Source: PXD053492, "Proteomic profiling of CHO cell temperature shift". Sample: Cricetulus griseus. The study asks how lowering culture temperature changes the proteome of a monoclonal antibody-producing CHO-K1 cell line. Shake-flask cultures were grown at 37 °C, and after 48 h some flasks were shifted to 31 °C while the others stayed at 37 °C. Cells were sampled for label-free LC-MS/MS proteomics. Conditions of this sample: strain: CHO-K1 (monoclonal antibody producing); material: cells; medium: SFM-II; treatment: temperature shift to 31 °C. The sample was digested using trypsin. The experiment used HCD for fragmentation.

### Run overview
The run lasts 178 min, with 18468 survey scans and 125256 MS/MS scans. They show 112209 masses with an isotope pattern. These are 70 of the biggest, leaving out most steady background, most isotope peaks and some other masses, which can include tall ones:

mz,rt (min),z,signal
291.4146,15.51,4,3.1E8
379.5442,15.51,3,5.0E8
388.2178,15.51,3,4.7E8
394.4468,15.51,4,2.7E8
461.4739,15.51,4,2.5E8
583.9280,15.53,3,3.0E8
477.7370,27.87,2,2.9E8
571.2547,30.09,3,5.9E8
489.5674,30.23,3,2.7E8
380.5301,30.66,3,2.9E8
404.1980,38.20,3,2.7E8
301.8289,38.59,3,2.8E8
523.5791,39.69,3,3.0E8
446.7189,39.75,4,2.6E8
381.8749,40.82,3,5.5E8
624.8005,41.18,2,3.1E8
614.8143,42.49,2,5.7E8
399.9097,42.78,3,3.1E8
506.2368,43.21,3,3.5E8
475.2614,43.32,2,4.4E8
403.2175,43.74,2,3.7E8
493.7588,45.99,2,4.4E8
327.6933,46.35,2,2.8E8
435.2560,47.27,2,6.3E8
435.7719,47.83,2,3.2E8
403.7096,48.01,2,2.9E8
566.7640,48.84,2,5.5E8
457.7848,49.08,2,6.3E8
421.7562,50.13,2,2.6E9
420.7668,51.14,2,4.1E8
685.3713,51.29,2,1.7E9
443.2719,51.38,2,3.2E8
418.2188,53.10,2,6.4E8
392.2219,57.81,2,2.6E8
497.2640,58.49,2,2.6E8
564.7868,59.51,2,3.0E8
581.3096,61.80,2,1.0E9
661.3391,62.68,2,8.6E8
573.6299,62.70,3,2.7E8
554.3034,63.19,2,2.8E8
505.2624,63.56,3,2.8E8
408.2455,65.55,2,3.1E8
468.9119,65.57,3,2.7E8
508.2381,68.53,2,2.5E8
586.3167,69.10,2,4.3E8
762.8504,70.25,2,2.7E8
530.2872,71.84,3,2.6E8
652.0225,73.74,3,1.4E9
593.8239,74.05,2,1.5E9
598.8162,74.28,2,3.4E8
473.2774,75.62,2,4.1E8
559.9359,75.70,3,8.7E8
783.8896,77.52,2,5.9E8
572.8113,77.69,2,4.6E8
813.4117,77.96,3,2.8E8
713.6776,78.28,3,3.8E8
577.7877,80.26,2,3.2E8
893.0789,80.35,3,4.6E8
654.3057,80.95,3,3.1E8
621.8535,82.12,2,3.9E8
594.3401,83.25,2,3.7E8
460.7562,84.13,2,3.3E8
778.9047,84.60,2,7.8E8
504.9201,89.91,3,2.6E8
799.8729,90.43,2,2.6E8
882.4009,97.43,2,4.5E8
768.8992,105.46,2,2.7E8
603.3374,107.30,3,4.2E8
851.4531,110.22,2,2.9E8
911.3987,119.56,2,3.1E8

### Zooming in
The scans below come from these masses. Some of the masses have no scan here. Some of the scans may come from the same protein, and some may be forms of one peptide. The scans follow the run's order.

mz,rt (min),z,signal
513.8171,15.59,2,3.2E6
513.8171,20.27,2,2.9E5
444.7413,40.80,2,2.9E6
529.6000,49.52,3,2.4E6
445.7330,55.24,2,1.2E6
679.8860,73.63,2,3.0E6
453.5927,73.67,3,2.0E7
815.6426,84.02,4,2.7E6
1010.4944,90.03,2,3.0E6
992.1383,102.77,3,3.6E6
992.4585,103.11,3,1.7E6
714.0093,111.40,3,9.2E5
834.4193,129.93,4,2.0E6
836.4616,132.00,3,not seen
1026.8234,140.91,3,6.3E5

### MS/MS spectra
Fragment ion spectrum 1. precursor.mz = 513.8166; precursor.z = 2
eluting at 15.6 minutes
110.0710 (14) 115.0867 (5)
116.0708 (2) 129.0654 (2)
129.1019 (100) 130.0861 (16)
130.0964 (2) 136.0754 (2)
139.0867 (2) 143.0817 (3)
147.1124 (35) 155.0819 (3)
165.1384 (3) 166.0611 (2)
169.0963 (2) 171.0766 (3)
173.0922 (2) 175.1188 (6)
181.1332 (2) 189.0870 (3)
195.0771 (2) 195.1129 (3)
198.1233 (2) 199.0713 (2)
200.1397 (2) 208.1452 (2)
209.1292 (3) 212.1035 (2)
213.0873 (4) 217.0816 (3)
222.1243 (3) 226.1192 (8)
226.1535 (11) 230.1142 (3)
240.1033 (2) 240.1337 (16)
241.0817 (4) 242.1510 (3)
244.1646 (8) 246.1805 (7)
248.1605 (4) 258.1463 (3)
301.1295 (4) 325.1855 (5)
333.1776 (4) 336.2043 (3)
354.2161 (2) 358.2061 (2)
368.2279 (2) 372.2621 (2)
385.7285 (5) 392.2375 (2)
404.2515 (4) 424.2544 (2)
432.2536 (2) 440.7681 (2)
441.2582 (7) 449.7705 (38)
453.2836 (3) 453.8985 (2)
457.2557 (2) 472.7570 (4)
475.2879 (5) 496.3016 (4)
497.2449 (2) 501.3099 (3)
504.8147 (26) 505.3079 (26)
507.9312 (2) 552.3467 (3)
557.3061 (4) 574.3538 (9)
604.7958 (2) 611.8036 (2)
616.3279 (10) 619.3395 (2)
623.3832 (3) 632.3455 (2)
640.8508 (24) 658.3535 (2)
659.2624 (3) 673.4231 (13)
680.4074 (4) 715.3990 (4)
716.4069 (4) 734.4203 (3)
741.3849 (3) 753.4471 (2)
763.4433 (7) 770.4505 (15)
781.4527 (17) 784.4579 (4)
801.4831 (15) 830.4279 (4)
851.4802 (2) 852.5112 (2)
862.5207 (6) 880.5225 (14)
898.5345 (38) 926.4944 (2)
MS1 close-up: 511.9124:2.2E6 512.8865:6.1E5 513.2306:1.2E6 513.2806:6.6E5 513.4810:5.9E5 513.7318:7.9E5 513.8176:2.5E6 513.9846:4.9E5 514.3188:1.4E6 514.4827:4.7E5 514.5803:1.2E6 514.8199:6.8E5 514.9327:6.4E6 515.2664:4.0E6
Assignment: KPQVVAGTVK, probability 0.99
Explained peaks:
- 129.0654: int AG
- 129.1019: y1-H2O
- 130.0861: y1-NH3
- 147.1124: y1
- 198.1233: int PQ-CO
- 208.1452: b2-H2O
- 209.1292: b2-NH3
- 212.1035: int AGT-H2O
- 226.1192: int PQ
- 226.1535: b2
- 230.1142: int AGT
- 240.1337: int GTV-H2O
- 246.1805: y2
- 258.1463: int GTV
- 325.1855: int PQV
- 336.2043: b3-H2O
- 354.2161: b3
- 392.2375: y8-H2O^2+
- 404.2515: y4
- 424.2544: int PQVV
- 432.2536: b9-NH3^2+
- 440.7681: b9^2+
- 441.2582: y9-NH3^2+
- 449.7705: y9^2+
- 453.2836: b4
- 475.2879: y5
- 504.8147: precursor-H2O^2+
- 505.3079: precursor-NH3^2+
- 552.3467: b5
- 574.3538: y6
- 623.3832: b6
- 673.4231: y7
- 680.4074: b7
- 763.4433: b8-H2O
- 781.4527: b8
- 784.4579: y8-NH3
- 801.4831: y8
- 862.5207: b9-H2O
- 880.5225: b9
- 898.5345: y9

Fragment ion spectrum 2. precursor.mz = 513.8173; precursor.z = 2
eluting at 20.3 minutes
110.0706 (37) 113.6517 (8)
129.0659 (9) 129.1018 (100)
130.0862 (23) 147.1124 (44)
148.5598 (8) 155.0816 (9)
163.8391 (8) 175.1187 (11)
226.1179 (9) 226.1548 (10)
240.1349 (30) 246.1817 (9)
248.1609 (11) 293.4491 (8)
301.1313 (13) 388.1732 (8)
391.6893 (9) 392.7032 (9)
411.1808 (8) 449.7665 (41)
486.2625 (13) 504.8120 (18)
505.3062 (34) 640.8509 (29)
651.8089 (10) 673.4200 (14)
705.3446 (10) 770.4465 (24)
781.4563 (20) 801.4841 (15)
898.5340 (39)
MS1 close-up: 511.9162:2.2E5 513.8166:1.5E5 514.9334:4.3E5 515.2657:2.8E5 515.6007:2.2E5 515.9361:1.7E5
The same precursor as scan 1, but 5 min later. Shared peaks include that scan's b2, b8, y1, y2, y7, y8, y9 and y9^2+.
Assignment: KPQVVAGTVK, probability 0.99
Explained peaks:
- 129.0659: int AG
- 129.1018: y1-H2O
- 130.0862: y1-NH3
- 147.1124: y1
- 226.1179: int PQ
- 226.1548: b2
- 246.1817: y2
- 449.7665: y9^2+
- 504.8120: precursor-H2O^2+
- 505.3062: precursor-NH3^2+
- 673.4200: y7
- 781.4563: b8
- 801.4841: y8
- 898.5340: y9

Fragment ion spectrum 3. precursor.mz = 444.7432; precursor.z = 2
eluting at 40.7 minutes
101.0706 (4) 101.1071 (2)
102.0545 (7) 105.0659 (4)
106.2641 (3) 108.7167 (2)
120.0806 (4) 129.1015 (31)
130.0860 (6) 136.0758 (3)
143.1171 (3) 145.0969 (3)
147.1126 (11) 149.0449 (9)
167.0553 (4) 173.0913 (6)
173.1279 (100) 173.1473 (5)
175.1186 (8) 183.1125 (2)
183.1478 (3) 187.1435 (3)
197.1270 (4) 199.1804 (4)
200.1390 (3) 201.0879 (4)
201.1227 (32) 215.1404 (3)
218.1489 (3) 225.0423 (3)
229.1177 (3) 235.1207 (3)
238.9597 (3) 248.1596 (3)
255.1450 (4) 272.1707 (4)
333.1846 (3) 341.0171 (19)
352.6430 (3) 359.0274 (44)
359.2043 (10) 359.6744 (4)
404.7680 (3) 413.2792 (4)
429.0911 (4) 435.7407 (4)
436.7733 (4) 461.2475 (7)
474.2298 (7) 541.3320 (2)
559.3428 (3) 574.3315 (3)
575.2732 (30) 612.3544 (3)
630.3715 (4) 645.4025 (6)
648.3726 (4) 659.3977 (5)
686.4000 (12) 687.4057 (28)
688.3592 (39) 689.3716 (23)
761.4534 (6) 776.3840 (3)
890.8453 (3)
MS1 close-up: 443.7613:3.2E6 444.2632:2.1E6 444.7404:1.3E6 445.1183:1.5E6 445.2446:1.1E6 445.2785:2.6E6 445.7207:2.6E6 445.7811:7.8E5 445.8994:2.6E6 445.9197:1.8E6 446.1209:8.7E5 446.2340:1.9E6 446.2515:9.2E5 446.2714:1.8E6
Assignment: SIITDSPR, probability 0.99
Explained peaks:
- 173.1279: a2
- 175.1186: y1
- 183.1125: b2-H2O
- 187.1435: int IT-CO
- 197.1270: int IT-H2O
- 201.1227: b2
- 215.1404: int IT
- 255.1450: y2-NH3
- 272.1707: y2
- 359.2043: y3
- 435.7407: precursor-H2O^2+
- 474.2298: y4
- 575.2732: y5
- 688.3592: y6

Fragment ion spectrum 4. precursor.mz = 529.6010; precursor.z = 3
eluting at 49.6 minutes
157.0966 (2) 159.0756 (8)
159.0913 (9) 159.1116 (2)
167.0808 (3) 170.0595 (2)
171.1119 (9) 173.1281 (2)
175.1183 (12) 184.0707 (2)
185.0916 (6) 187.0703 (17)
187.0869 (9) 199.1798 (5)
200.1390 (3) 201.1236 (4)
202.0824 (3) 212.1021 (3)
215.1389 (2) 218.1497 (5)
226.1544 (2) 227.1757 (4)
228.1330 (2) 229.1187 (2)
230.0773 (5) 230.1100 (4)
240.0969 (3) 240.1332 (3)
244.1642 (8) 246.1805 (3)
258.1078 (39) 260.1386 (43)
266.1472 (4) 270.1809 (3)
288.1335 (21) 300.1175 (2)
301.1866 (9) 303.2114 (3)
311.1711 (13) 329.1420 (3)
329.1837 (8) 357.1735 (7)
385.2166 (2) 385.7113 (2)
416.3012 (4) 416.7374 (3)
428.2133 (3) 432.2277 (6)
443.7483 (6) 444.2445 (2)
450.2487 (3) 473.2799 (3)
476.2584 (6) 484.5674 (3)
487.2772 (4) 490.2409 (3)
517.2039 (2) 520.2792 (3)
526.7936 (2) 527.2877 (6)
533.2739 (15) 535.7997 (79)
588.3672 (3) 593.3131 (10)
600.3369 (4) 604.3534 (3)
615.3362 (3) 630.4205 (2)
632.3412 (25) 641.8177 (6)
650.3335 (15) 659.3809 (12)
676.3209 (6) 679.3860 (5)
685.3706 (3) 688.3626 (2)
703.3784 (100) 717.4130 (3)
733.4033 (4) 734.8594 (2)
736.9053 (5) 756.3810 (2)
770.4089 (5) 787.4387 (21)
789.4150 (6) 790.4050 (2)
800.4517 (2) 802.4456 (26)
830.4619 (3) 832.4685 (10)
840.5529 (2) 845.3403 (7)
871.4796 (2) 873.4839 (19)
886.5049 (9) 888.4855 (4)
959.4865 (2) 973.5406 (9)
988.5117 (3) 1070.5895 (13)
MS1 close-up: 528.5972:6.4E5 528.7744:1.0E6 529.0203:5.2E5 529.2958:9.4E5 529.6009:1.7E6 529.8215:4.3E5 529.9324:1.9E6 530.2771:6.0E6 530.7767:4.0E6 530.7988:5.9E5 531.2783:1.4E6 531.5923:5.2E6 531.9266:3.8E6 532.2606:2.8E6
Assignment: unassigned

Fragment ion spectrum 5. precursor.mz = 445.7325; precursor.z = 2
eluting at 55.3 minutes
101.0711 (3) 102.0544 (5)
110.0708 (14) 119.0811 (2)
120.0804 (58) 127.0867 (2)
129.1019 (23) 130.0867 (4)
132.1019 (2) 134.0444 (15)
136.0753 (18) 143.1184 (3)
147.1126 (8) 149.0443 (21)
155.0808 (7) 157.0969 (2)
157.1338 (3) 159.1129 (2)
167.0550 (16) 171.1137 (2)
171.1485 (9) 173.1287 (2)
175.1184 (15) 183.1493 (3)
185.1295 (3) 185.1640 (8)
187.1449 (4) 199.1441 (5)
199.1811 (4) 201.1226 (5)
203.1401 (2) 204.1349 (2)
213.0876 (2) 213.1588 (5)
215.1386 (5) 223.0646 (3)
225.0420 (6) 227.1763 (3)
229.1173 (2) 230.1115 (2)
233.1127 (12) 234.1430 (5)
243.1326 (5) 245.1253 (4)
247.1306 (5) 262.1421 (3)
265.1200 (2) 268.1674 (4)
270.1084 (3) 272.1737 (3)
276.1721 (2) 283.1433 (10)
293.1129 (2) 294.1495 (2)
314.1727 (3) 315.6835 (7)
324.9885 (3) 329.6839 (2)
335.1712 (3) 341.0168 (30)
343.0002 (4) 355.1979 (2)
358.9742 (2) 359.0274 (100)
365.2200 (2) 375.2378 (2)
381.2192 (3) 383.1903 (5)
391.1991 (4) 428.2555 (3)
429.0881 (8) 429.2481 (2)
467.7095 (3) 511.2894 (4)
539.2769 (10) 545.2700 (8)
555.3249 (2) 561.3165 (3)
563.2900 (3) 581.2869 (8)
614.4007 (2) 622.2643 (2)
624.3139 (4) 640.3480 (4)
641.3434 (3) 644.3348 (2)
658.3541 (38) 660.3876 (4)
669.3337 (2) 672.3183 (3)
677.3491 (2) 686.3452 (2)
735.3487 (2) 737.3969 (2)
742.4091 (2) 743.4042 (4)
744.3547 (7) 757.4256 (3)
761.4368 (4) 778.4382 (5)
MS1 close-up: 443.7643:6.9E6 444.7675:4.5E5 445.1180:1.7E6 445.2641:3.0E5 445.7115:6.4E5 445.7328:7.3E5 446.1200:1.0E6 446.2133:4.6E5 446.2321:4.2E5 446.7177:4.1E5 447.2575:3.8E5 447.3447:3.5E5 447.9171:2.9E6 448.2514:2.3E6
Assignment: FKDPGLVD, probability 0.95
Explained peaks:
- 120.0804: imm(F)
- 134.0444: y1
- 233.1127: y2
- 268.1674: int PGL
- 270.1084: int DPG
- 276.1721: b2
- 329.6839: b6^2+
- 383.1903: int DPGL
- 391.1991: b3
- 545.2700: b5
- 640.3480: b6-H2O
- 658.3541: b6
- 743.4042: y7
- 757.4256: b7

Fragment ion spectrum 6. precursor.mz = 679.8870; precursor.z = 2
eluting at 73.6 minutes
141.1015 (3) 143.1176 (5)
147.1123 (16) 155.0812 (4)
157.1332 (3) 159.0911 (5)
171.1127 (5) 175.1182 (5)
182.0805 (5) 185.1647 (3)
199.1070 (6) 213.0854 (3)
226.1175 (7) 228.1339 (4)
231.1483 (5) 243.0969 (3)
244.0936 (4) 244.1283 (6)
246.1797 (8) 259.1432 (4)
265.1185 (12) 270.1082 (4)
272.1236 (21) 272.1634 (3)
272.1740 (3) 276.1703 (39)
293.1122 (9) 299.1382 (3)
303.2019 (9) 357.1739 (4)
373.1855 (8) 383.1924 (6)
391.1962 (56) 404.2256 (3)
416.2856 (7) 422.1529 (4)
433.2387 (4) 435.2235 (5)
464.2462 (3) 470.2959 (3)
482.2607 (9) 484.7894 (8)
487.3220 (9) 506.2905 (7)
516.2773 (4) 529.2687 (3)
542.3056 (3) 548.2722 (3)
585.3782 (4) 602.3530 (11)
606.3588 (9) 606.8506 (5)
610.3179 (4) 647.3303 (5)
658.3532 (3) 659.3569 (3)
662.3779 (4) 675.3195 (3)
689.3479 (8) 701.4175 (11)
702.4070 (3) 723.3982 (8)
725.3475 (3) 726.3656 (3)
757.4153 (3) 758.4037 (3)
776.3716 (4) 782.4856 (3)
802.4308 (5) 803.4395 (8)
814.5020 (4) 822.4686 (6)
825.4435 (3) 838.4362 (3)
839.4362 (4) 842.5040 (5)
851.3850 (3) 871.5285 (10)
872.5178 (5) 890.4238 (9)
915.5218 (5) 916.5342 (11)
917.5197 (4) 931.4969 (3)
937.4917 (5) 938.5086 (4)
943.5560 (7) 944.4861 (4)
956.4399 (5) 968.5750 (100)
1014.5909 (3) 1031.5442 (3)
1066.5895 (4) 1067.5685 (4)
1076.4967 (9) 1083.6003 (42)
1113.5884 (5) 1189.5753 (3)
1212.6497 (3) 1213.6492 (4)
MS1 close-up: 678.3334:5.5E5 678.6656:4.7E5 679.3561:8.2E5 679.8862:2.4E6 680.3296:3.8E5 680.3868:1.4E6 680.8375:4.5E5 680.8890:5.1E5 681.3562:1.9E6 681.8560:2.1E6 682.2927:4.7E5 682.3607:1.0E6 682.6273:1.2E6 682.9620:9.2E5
Relative to scan 5, this peptide measures about 468.31 Da heavier. Shared peaks include that scan's b2, b3, b6 and b7. Moved by the same mass: that scan's y1 to 602.3530 (y5 here), y2 to 701.4175 (y6 here).
Assignment: FKDPGLVDQLVK, probability 0.99
Explained peaks:
- 143.1176: int GL-CO
- 147.1123: y1
- 155.0812: int PG
- 171.1127: int GL
- 213.0854: int DP
- 244.0936: int DQ
- 244.1283: int KD
- 246.1797: y2
- 259.1432: b2-NH3
- 270.1082: int DPG
- 276.1703: b2
- 357.1739: int DQL
- 373.1855: b3-H2O
- 383.1924: int DPGL
- 391.1962: b3
- 470.2959: y4-NH3
- 482.2607: int PGLVD
- 484.7894: y9^2+
- 487.3220: y4
- 542.3056: y10^2+
- 602.3530: y5
- 606.3588: y11^2+
- 610.3179: int PGLVDQ
- 658.3532: b6
- 701.4175: y6
- 757.4153: b7
- 814.5020: y7
- 871.5285: y8
- 968.5750: y9
- 1083.6003: y10
- 1113.5884: b10
- 1212.6497: b11

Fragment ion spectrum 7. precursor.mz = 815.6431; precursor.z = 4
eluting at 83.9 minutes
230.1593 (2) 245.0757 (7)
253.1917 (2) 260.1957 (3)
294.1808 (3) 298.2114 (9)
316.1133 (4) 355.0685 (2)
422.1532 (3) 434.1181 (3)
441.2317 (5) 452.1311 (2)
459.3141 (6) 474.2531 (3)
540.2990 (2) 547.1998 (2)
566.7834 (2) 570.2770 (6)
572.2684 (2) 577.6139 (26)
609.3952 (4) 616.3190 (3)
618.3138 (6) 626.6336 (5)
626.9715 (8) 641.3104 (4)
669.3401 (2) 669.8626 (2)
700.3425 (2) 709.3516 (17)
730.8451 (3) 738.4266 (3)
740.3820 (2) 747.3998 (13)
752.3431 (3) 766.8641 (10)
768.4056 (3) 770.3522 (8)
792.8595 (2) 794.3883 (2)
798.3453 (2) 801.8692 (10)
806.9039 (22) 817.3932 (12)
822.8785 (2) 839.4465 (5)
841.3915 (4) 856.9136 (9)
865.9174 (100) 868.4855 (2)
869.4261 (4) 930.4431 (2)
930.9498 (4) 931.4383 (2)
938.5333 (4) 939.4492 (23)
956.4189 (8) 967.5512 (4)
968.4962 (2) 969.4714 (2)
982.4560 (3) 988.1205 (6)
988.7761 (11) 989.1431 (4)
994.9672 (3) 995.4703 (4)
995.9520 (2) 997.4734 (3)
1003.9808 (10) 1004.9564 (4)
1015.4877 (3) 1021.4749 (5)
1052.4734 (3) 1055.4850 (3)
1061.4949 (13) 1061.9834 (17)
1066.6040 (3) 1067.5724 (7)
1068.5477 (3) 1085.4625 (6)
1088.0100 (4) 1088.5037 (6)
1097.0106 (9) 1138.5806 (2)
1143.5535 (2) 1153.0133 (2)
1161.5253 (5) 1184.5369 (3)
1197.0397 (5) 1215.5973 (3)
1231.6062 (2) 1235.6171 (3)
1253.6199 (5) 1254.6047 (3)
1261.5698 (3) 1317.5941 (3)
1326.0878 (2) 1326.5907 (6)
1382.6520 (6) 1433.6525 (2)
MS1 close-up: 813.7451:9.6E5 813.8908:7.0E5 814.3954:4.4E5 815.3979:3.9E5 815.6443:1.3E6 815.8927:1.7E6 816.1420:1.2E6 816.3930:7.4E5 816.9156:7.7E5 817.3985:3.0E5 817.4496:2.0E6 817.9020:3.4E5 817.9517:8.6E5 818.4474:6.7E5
Assignment: VVVPTIEEAEADEFPTDGEVTAQEEDRRK, probability 0.99
Explained peaks:
- 230.1593: y3^2+
- 245.0757: int DE
- 298.2114: b3
- 316.1133: int EAD
- 441.2317: int PTIE
- 459.3141: y3
- 566.7834: y9^2+
- 570.2770: int PTIEE
- 577.6139: y15^3+
- 609.3952: b6
- 616.3190: y10^2+
- 626.6336: y16^3+
- 626.9715: y16^3+ isotope
- 641.3104: int PTIEEA
- 700.3425: y12-H2O^2+
- 709.3516: y12^2+
- 738.4266: b7
- 766.8641: y13^2+
- 817.3932: y14^2+
- 841.3915: y22^3+
- 856.9136: y15-H2O^2+
- 865.9174: y15^2+
- 930.4431: y16-H2O^2+
- 930.9498: y16-NH3^2+
- 938.5333: b9
- 939.4492: y16^2+
- 988.1205: y26^3+
- 994.9672: y17-H2O^2+
- 995.4703: y17-NH3^2+
- 1003.9808: y17^2+
- 1052.4734: y18-H2O^2+
- 1061.4949: y18^2+
- 1067.5724: b10
- 1088.0100: y19-H2O^2+
- 1088.5037: y19-NH3^2+
- 1097.0106: y19^2+
- 1138.5806: b11
- 1153.0133: y20-NH3^2+
- 1161.5253: y20^2+
- 1197.0397: y21^2+
- 1235.6171: b12-H2O
- 1253.6199: b12
- 1261.5698: y22^2+
- 1317.5941: y23-NH3^2+
- 1326.0878: y23^2+
- 1326.5907: y23^2+ isotope
- 1382.6520: b13

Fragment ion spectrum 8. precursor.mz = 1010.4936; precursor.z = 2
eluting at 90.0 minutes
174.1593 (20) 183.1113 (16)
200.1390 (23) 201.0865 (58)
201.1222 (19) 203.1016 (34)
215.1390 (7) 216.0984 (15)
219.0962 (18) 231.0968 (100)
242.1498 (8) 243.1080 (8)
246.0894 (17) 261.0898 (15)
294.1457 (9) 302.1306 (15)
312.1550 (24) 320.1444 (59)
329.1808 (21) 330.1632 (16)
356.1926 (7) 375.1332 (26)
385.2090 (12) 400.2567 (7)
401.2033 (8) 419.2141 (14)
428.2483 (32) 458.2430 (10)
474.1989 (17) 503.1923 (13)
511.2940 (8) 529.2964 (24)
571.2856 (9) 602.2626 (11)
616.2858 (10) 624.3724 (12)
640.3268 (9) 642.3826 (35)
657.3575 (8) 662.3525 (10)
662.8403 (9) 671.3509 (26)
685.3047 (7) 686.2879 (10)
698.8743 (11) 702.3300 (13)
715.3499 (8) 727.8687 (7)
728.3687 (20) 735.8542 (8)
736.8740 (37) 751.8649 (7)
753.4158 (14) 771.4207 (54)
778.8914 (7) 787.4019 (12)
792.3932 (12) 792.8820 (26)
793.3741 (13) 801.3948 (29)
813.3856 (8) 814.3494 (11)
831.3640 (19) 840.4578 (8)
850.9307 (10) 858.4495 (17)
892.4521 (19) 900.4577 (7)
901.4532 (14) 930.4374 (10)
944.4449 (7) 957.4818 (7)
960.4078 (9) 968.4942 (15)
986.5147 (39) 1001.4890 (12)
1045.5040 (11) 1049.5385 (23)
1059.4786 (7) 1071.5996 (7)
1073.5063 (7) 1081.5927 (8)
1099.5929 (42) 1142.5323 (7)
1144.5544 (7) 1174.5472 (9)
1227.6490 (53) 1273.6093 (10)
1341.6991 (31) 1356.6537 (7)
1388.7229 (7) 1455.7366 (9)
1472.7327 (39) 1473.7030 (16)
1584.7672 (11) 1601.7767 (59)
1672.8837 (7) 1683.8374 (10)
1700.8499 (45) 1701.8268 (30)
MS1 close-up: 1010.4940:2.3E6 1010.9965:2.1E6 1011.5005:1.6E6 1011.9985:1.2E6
Assignment: AKEVTLESQLQNMEVTEA, probability 0.99
Explained peaks:
- 183.1113: b2-NH3
- 200.1390: b2
- 201.0865: y2-H2O
- 201.1222: int VT
- 203.1016: int TE-CO
- 215.1390: int TL
- 216.0984: int SQ
- 219.0962: y2
- 231.0968: int TE
- 242.1498: int QL
- 243.1080: int QN
- 246.0894: int NM
- 261.0898: int ME
- 302.1306: y3-H2O
- 312.1550: b3-NH3
- 320.1444: y3
- 329.1808: b3
- 330.1632: int EVT
- 356.1926: int LQN
- 375.1332: int NME
- 400.2567: a4
- 401.2033: y4-H2O
- 419.2141: y4
- 428.2483: b4
- 474.1989: int NMEV
- 503.1923: int QNME
- 511.2940: b5-H2O
- 529.2964: b5
- 624.3724: b6-H2O
- 642.3826: b6
- 662.3525: b12-H2O^2+
- 662.8403: b12-NH3^2+
- 671.3509: b12^2+
- 727.8687: b13-H2O^2+
- 728.3687: b13-NH3^2+
- 736.8740: b13^2+
- 753.4158: b7-H2O
- 771.4207: b7
- 792.3932: b14-H2O^2+
- 792.8820: b14-NH3^2+
- 801.3948: b14^2+
- 850.9307: b15^2+
- 858.4495: b8
- 892.4521: b16-H2O^2+
- 901.4532: b16^2+
- 968.4942: b9-H2O
- 986.5147: b9
- 1001.4890: precursor-H2O^2+
- 1071.5996: a10
- 1081.5927: b10-H2O
- 1099.5929: b10
- 1227.6490: b11
- 1341.6991: b12
- 1472.7327: b13
- 1473.7030: y13-H2O
- 1584.7672: b14-NH3
- 1601.7767: b14
- 1683.8374: b15-NH3
- 1700.8499: b15

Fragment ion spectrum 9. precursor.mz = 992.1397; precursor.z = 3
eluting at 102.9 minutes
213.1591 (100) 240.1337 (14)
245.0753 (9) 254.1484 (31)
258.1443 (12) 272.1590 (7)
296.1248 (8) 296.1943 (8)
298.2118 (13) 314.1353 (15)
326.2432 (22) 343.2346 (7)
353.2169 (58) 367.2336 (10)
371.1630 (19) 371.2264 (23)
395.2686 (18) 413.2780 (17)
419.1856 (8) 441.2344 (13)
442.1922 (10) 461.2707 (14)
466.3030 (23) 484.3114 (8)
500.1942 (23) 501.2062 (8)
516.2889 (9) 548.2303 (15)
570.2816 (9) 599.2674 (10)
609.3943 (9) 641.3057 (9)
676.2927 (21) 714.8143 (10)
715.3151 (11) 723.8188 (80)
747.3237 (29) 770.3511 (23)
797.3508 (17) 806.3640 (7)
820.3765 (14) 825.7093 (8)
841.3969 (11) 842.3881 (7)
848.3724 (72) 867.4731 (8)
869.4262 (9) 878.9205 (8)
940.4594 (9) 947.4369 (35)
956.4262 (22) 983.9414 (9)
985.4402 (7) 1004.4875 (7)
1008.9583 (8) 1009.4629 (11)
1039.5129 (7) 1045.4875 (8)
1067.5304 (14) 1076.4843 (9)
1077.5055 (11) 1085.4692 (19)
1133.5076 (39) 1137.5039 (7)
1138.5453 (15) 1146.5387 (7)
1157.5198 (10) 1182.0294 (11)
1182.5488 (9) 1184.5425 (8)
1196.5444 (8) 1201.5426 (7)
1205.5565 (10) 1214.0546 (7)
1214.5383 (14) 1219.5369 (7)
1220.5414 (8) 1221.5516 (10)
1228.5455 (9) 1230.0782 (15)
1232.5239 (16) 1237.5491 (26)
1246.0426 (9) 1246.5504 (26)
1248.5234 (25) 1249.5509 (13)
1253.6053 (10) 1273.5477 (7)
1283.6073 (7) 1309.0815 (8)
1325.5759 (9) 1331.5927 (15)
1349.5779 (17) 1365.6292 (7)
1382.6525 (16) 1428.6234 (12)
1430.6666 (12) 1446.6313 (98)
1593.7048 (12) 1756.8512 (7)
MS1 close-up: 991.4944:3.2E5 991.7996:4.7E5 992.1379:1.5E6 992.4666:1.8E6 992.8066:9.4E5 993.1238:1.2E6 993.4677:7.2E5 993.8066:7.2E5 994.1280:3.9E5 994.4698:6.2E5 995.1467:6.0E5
Assignment: VVVPTIEEAEANEFPTDGEVTAQEEDR, probability 0.90
Explained peaks:
- 254.1484: int VTA-H2O
- 272.1590: int VTA
- 296.1248: int PTD-H2O
- 296.1943: int VVP
- 298.2118: b3
- 314.1353: int PTD
- 395.2686: b4
- 419.1856: y3
- 441.2344: int PTIE
- 500.1942: int PTDGE
- 548.2303: y4
- 599.2674: int PTDGEV
- 609.3943: b6
- 676.2927: y5
- 714.8143: y13-H2O^2+
- 715.3151: y13-NH3^2+
- 723.8188: y13^2+
- 747.3237: y6
- 797.3508: y14^2+
- 848.3724: y7
- 867.4731: b8
- 947.4369: y8
- 1076.4843: y9
- 1133.5076: y10
- 1248.5234: y11
- 1349.5779: y12
- 1428.6234: y13-H2O
- 1446.6313: y13
- 1593.7048: y14

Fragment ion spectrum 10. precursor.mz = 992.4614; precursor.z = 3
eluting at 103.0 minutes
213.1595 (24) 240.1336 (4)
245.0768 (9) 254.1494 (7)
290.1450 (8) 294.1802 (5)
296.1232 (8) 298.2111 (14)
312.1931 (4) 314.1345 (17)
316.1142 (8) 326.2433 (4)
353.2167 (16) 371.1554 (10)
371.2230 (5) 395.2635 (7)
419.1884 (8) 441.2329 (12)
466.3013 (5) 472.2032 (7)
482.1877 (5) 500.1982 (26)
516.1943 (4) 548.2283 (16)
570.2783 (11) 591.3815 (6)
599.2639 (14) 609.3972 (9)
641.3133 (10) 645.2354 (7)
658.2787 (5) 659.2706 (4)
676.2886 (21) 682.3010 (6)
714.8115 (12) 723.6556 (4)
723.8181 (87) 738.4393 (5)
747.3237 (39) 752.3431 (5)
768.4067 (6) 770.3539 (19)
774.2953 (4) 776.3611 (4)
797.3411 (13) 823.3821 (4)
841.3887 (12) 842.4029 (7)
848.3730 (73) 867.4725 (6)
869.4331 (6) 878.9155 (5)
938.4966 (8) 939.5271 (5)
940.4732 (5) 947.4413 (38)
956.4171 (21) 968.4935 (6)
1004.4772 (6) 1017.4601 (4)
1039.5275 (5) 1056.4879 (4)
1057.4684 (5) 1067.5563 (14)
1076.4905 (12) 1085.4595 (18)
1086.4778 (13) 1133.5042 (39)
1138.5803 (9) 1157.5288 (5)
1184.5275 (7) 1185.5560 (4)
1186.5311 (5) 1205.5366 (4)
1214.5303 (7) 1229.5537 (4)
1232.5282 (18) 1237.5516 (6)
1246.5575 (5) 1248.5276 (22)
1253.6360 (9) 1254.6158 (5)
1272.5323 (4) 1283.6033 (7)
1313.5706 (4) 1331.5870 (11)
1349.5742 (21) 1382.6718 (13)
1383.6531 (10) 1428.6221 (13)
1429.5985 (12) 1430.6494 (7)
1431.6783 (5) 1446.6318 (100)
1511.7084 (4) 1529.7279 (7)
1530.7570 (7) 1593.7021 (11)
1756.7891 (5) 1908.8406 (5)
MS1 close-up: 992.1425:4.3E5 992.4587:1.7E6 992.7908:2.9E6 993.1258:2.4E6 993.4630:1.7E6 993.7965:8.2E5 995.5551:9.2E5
Relative to scan 7, this peptide measures about 284.18 Da lighter. The peaks in common include scan 7's b3, b6, b7, b10, b11, b12 and b13. Shifted by that mass, divided by the ion's charge: that scan's y15^2+ to 723.8181 (y13^2+ here), y16^2+ to 797.3411 (y14^2+ here).
Assignment: VVVPTIEEAEADEFPTDGEVTAQEEDR, probability 0.99
Explained peaks:
- 245.0768: int DE
- 290.1450: y2
- 294.1802: int PTI-H2O
- 296.1232: int PTD-H2O
- 298.2111: b3
- 312.1931: int PTI
- 314.1345: int PTD
- 316.1142: int EAD
- 371.1554: int PTDG
- 395.2635: b4
- 419.1884: y3
- 441.2329: int PTIE
- 500.1982: int PTDGE
- 548.2283: y4
- 570.2783: int PTIEE
- 591.3815: b6-H2O
- 599.2639: int PTDGEV
- 609.3972: b6
- 641.3133: int PTIEEA
- 658.2787: y5-H2O
- 659.2706: y5-NH3
- 676.2886: y5
- 714.8115: y13-H2O^2+
- 723.8181: y13^2+
- 738.4393: b7
- 747.3237: y6
- 797.3411: y14^2+
- 848.3730: y7
- 867.4725: b8
- 947.4413: y8
- 1067.5563: b10
- 1076.4905: y9
- 1133.5042: y10
- 1138.5803: b11
- 1248.5276: y11
- 1253.6360: b12
- 1331.5870: y12-H2O
- 1349.5742: y12
- 1382.6718: b13
- 1428.6221: y13-H2O
- 1429.5985: y13-NH3
- 1446.6318: y13
- 1511.7084: b14-H2O
- 1529.7279: b14
- 1593.7021: y14

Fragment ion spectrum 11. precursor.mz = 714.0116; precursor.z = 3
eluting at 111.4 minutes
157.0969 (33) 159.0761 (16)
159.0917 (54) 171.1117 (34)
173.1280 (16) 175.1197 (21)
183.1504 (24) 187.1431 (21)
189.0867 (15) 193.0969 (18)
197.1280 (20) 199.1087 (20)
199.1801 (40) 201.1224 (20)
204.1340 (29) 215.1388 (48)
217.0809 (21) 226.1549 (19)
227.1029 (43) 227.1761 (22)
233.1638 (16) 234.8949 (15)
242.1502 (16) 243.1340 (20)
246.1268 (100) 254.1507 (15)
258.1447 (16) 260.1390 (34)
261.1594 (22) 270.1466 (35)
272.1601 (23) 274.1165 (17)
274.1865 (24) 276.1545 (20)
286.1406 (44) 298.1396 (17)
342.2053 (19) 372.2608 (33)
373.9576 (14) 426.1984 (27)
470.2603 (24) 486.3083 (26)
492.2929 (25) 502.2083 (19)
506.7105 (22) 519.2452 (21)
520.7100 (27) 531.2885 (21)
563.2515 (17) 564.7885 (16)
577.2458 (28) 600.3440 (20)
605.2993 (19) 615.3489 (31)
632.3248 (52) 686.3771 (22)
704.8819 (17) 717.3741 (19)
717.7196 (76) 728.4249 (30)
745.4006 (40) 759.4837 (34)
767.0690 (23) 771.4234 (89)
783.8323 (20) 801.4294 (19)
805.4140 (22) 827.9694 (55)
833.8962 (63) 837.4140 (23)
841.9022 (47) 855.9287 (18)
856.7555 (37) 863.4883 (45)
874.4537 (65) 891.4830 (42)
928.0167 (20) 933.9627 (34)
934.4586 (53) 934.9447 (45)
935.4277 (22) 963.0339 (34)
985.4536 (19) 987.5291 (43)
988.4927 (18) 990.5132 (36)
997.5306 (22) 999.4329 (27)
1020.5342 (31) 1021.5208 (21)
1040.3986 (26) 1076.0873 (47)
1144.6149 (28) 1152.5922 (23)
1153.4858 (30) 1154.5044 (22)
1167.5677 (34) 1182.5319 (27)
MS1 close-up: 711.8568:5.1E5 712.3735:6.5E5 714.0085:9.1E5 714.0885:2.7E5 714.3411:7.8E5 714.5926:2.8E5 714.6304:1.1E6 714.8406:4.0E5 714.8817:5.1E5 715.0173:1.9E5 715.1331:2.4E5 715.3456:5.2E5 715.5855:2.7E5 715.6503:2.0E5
Assignment: GITWGEDTLM(ox)EYLENPKK, probability 0.90
Explained peaks:
- 159.0917: imm(W)
- 171.1117: b2
- 254.1507: b3-H2O
- 272.1601: b3
- 372.2608: y3
- 486.3083: y4
- 615.3489: y5
- 632.3248: y10-NH3^2+
- 728.4249: y6
- 841.9022: y14^2+
- 874.4537: y7-NH3
- 891.4830: y7
- 934.9447: y15^2+
- 985.4536: y16^2+
- 1020.5342: y8
- 1167.5677: y9

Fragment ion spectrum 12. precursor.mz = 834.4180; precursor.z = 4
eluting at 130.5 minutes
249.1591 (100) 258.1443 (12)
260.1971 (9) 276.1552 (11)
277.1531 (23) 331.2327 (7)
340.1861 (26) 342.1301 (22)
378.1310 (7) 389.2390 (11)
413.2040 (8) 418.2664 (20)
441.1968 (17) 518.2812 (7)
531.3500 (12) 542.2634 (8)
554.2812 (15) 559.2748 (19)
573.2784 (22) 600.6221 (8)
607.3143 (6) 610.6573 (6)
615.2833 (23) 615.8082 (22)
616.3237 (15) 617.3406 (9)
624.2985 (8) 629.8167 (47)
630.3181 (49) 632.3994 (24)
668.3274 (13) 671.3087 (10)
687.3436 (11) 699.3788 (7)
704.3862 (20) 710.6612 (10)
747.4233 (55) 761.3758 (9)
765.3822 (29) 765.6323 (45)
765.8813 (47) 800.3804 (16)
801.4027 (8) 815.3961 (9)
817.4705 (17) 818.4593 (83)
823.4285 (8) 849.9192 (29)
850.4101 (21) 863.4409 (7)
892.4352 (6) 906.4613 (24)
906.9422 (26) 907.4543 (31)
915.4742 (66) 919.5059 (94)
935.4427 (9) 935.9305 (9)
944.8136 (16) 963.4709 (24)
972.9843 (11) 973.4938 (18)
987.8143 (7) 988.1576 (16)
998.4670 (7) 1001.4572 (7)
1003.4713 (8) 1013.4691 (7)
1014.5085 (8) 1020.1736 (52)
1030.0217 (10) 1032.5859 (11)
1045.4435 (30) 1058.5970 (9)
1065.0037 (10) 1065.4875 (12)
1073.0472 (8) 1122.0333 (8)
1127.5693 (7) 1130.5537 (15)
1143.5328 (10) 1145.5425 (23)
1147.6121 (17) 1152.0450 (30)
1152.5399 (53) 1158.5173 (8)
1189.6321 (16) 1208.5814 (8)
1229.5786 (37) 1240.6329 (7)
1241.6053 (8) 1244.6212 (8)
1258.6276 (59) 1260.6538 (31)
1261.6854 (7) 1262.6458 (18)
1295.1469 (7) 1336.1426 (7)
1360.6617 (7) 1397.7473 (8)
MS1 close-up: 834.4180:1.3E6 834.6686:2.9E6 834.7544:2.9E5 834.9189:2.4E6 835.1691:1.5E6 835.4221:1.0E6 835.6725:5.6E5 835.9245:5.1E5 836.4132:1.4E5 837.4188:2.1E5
Assignment: KKEPVGDDEFIPEDVLNFDDLTADTLSALK, probability 0.99
Explained peaks:
- 260.1971: y2
- 331.2327: y3
- 340.1861: int IPE
- 342.1301: int PED
- 378.1310: int FDD
- 418.2664: y4
- 441.1968: int PEDV
- 531.3500: y5
- 554.2812: int PEDVL
- 573.2784: b10^2+
- 629.8167: b11^2+
- 630.3181: b11^2+ isotope
- 632.3994: y6
- 668.3274: int PEDVLN
- 747.4233: y7
- 800.3804: b14^2+
- 818.4593: y8
- 849.9192: b15^2+
- 906.4613: b16^2+
- 919.5059: y9
- 935.4427: b25^3+
- 963.4709: b17^2+
- 998.4670: b9
- 1030.0217: y19-H2O^2+
- 1032.5859: y10
- 1143.5328: b20-NH3^2+
- 1145.5425: b10
- 1147.6121: y11
- 1152.0450: b20^2+
- 1152.5399: b20^2+ isotope
- 1208.5814: b21^2+
- 1240.6329: b11-H2O
- 1241.6053: b11-NH3
- 1244.6212: y12-H2O
- 1258.6276: b11
- 1262.6458: y12

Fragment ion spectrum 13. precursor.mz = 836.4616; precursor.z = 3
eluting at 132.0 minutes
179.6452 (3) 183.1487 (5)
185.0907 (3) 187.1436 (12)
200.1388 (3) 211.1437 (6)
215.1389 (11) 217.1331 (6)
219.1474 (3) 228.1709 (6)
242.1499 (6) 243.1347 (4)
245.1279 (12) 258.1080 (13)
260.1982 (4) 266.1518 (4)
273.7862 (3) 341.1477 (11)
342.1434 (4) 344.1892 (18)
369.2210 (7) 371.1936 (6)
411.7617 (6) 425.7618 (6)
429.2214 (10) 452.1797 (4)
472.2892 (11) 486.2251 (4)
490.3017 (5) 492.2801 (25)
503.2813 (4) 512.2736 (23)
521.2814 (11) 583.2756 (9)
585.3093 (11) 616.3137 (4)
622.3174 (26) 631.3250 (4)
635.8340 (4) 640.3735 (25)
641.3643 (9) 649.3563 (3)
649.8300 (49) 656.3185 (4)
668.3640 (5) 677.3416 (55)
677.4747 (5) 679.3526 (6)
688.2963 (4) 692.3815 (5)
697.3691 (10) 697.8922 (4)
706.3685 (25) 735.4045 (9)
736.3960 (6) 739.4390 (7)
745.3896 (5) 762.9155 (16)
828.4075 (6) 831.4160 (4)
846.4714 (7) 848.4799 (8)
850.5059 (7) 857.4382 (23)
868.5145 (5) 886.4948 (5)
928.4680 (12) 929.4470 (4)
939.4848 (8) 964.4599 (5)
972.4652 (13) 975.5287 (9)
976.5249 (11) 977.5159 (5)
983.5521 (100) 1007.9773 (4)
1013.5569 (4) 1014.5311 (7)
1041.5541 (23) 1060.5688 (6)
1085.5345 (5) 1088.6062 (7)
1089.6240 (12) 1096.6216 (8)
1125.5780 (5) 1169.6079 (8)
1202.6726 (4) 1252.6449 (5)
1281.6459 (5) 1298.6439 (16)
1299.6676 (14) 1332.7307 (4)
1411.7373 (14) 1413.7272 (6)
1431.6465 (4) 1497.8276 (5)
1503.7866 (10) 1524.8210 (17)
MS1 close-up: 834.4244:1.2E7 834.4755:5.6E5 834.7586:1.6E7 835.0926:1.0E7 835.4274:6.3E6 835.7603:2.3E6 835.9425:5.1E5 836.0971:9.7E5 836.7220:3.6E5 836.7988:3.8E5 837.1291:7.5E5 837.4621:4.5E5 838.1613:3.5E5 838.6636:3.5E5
Assignment: LREFMPPGLQELIPFVKPAPID, probability 0.99
Explained peaks:
- 183.1487: int IP-CO
- 211.1437: int IP
- 215.1389: int EL-CO
- 217.1331: int PF-CO
- 228.1709: int VK
- 242.1499: int LQ
- 243.1347: int EL
- 245.1279: int PF
- 258.1080: int QE
- 371.1936: int LQE
- 472.2892: int PFVK
- 492.2801: y9^2+
- 512.2736: y5
- 521.2814: b9^2+
- 585.3093: b10^2+
- 622.3174: int PPGLQE
- 640.3735: y6
- 649.8300: b11^2+
- 677.3416: b5
- 697.3691: b12-H2O^2+
- 706.3685: b12^2+
- 739.4390: y7
- 762.9155: b13^2+
- 886.4948: y8
- 928.4680: b8
- 983.5521: y9
- 1013.5569: a9
- 1041.5541: b9
- 1169.6079: b10
- 1298.6439: b11
- 1411.7373: b12
- 1524.8210: b13

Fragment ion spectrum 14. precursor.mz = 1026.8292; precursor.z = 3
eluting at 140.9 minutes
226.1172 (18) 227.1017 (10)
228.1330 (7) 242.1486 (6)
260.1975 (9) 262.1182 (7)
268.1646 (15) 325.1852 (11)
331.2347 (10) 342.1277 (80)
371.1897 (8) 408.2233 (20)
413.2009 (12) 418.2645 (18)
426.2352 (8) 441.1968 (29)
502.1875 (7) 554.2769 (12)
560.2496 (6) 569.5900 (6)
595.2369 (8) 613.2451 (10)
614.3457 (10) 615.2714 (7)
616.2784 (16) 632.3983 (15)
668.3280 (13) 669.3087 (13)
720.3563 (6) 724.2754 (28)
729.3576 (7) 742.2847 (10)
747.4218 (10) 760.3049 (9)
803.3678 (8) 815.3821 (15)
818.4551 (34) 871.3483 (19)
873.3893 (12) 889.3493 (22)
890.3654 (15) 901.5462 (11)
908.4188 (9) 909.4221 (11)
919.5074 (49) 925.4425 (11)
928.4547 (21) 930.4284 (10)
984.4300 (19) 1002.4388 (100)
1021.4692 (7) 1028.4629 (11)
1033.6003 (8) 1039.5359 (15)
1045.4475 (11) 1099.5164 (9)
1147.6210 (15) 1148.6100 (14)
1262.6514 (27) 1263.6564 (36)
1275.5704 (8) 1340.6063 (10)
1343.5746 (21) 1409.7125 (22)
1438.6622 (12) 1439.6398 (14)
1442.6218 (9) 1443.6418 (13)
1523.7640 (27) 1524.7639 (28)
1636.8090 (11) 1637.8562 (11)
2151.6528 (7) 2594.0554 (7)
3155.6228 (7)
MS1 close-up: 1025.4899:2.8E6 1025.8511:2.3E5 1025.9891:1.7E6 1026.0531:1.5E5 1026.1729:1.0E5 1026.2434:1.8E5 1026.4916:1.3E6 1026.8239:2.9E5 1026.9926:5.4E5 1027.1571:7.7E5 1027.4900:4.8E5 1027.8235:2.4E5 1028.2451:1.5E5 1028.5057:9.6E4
Relative to scan 12, the neutral mass is about 256.18 Da lighter. The peaks in common include that scan's y3, y4, y6, y7, y8, y9, y11 and y12. Shifted by that mass: that scan's b9 to 742.2847 (b7 here), b10 to 889.3493 (b8 here), b11 to 1002.4388 (b9 here).
Assignment: EPVGDDEFIPEDVLNFDDLTADTLSALK, probability 0.99
Explained peaks:
- 227.1017: b2
- 228.1330: int LN
- 260.1975: y2
- 262.1182: int NF
- 331.2347: y3
- 342.1277: int PED
- 418.2645: y4
- 441.1968: int PEDV
- 554.2769: int PEDVL
- 595.2369: b6-H2O
- 613.2451: b6
- 632.3983: y6
- 668.3280: int PEDVLN
- 724.2754: b7-H2O
- 742.2847: b7
- 747.4218: y7
- 818.4551: y8
- 871.3483: b8-H2O
- 889.3493: b8
- 919.5074: y9
- 984.4300: b9-H2O
- 1002.4388: b9
- 1147.6210: y11
- 1262.6514: y12
- 1263.6564: y12 isotope
- 1343.5746: b12
- 1409.7125: y13
- 1442.6218: b13
- 1523.7640: y14
- 1524.7639: y14 isotope

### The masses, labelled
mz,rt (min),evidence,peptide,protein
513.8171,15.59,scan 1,KPQVVAGTVK,Pes1
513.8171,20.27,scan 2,KPQVVAGTVK,Pes1
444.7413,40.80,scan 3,SIITDSPR,Beta-hexosaminidase (A0A8C2MQK0)
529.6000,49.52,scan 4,unlabelled,-
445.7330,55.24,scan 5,FKDPGLVD,SARS1
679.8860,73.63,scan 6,FKDPGLVDQLVK,SARS1
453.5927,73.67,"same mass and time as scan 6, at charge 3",FKDPGLVDQLVK,SARS1
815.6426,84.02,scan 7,VVVPTIEEAEADEFPTDGEVTAQEEDRRK,Pes1
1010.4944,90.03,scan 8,AKEVTLESQLQNMEVTEA,SARS1
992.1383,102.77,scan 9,VVVPTIEEAEANEFPTDGEVTAQEEDR,a variant or close relative of Pes1
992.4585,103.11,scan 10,VVVPTIEEAEADEFPTDGEVTAQEEDR,Pes1
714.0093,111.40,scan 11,GITWGEDTLM(ox)EYLENPKK,"Cytochrome c, somatic (A0A3L7H6U4)"
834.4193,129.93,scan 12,KKEPVGDDEFIPEDVLNFDDLTADTLSALK,SARS1
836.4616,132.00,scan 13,LREFMPPGLQELIPFVKPAPID,SARS1
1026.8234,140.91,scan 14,EPVGDDEFIPEDVLNFDDLTADTLSALK,SARS1

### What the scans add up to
- Scans 1, 2, 7, 9 and 10: 4 peptides of Pescadillo homolog (Pes1, A0A9J7EZ23) or of its close relatives.
- Scans 5, 6, 8, 12, 13 and 14: 6 peptides of Serine--tRNA ligase, cytoplasmic (SARS1, P26636). These scans cover residues 27-38, 70-99, 456-477 and 495-512 of its 512 residues.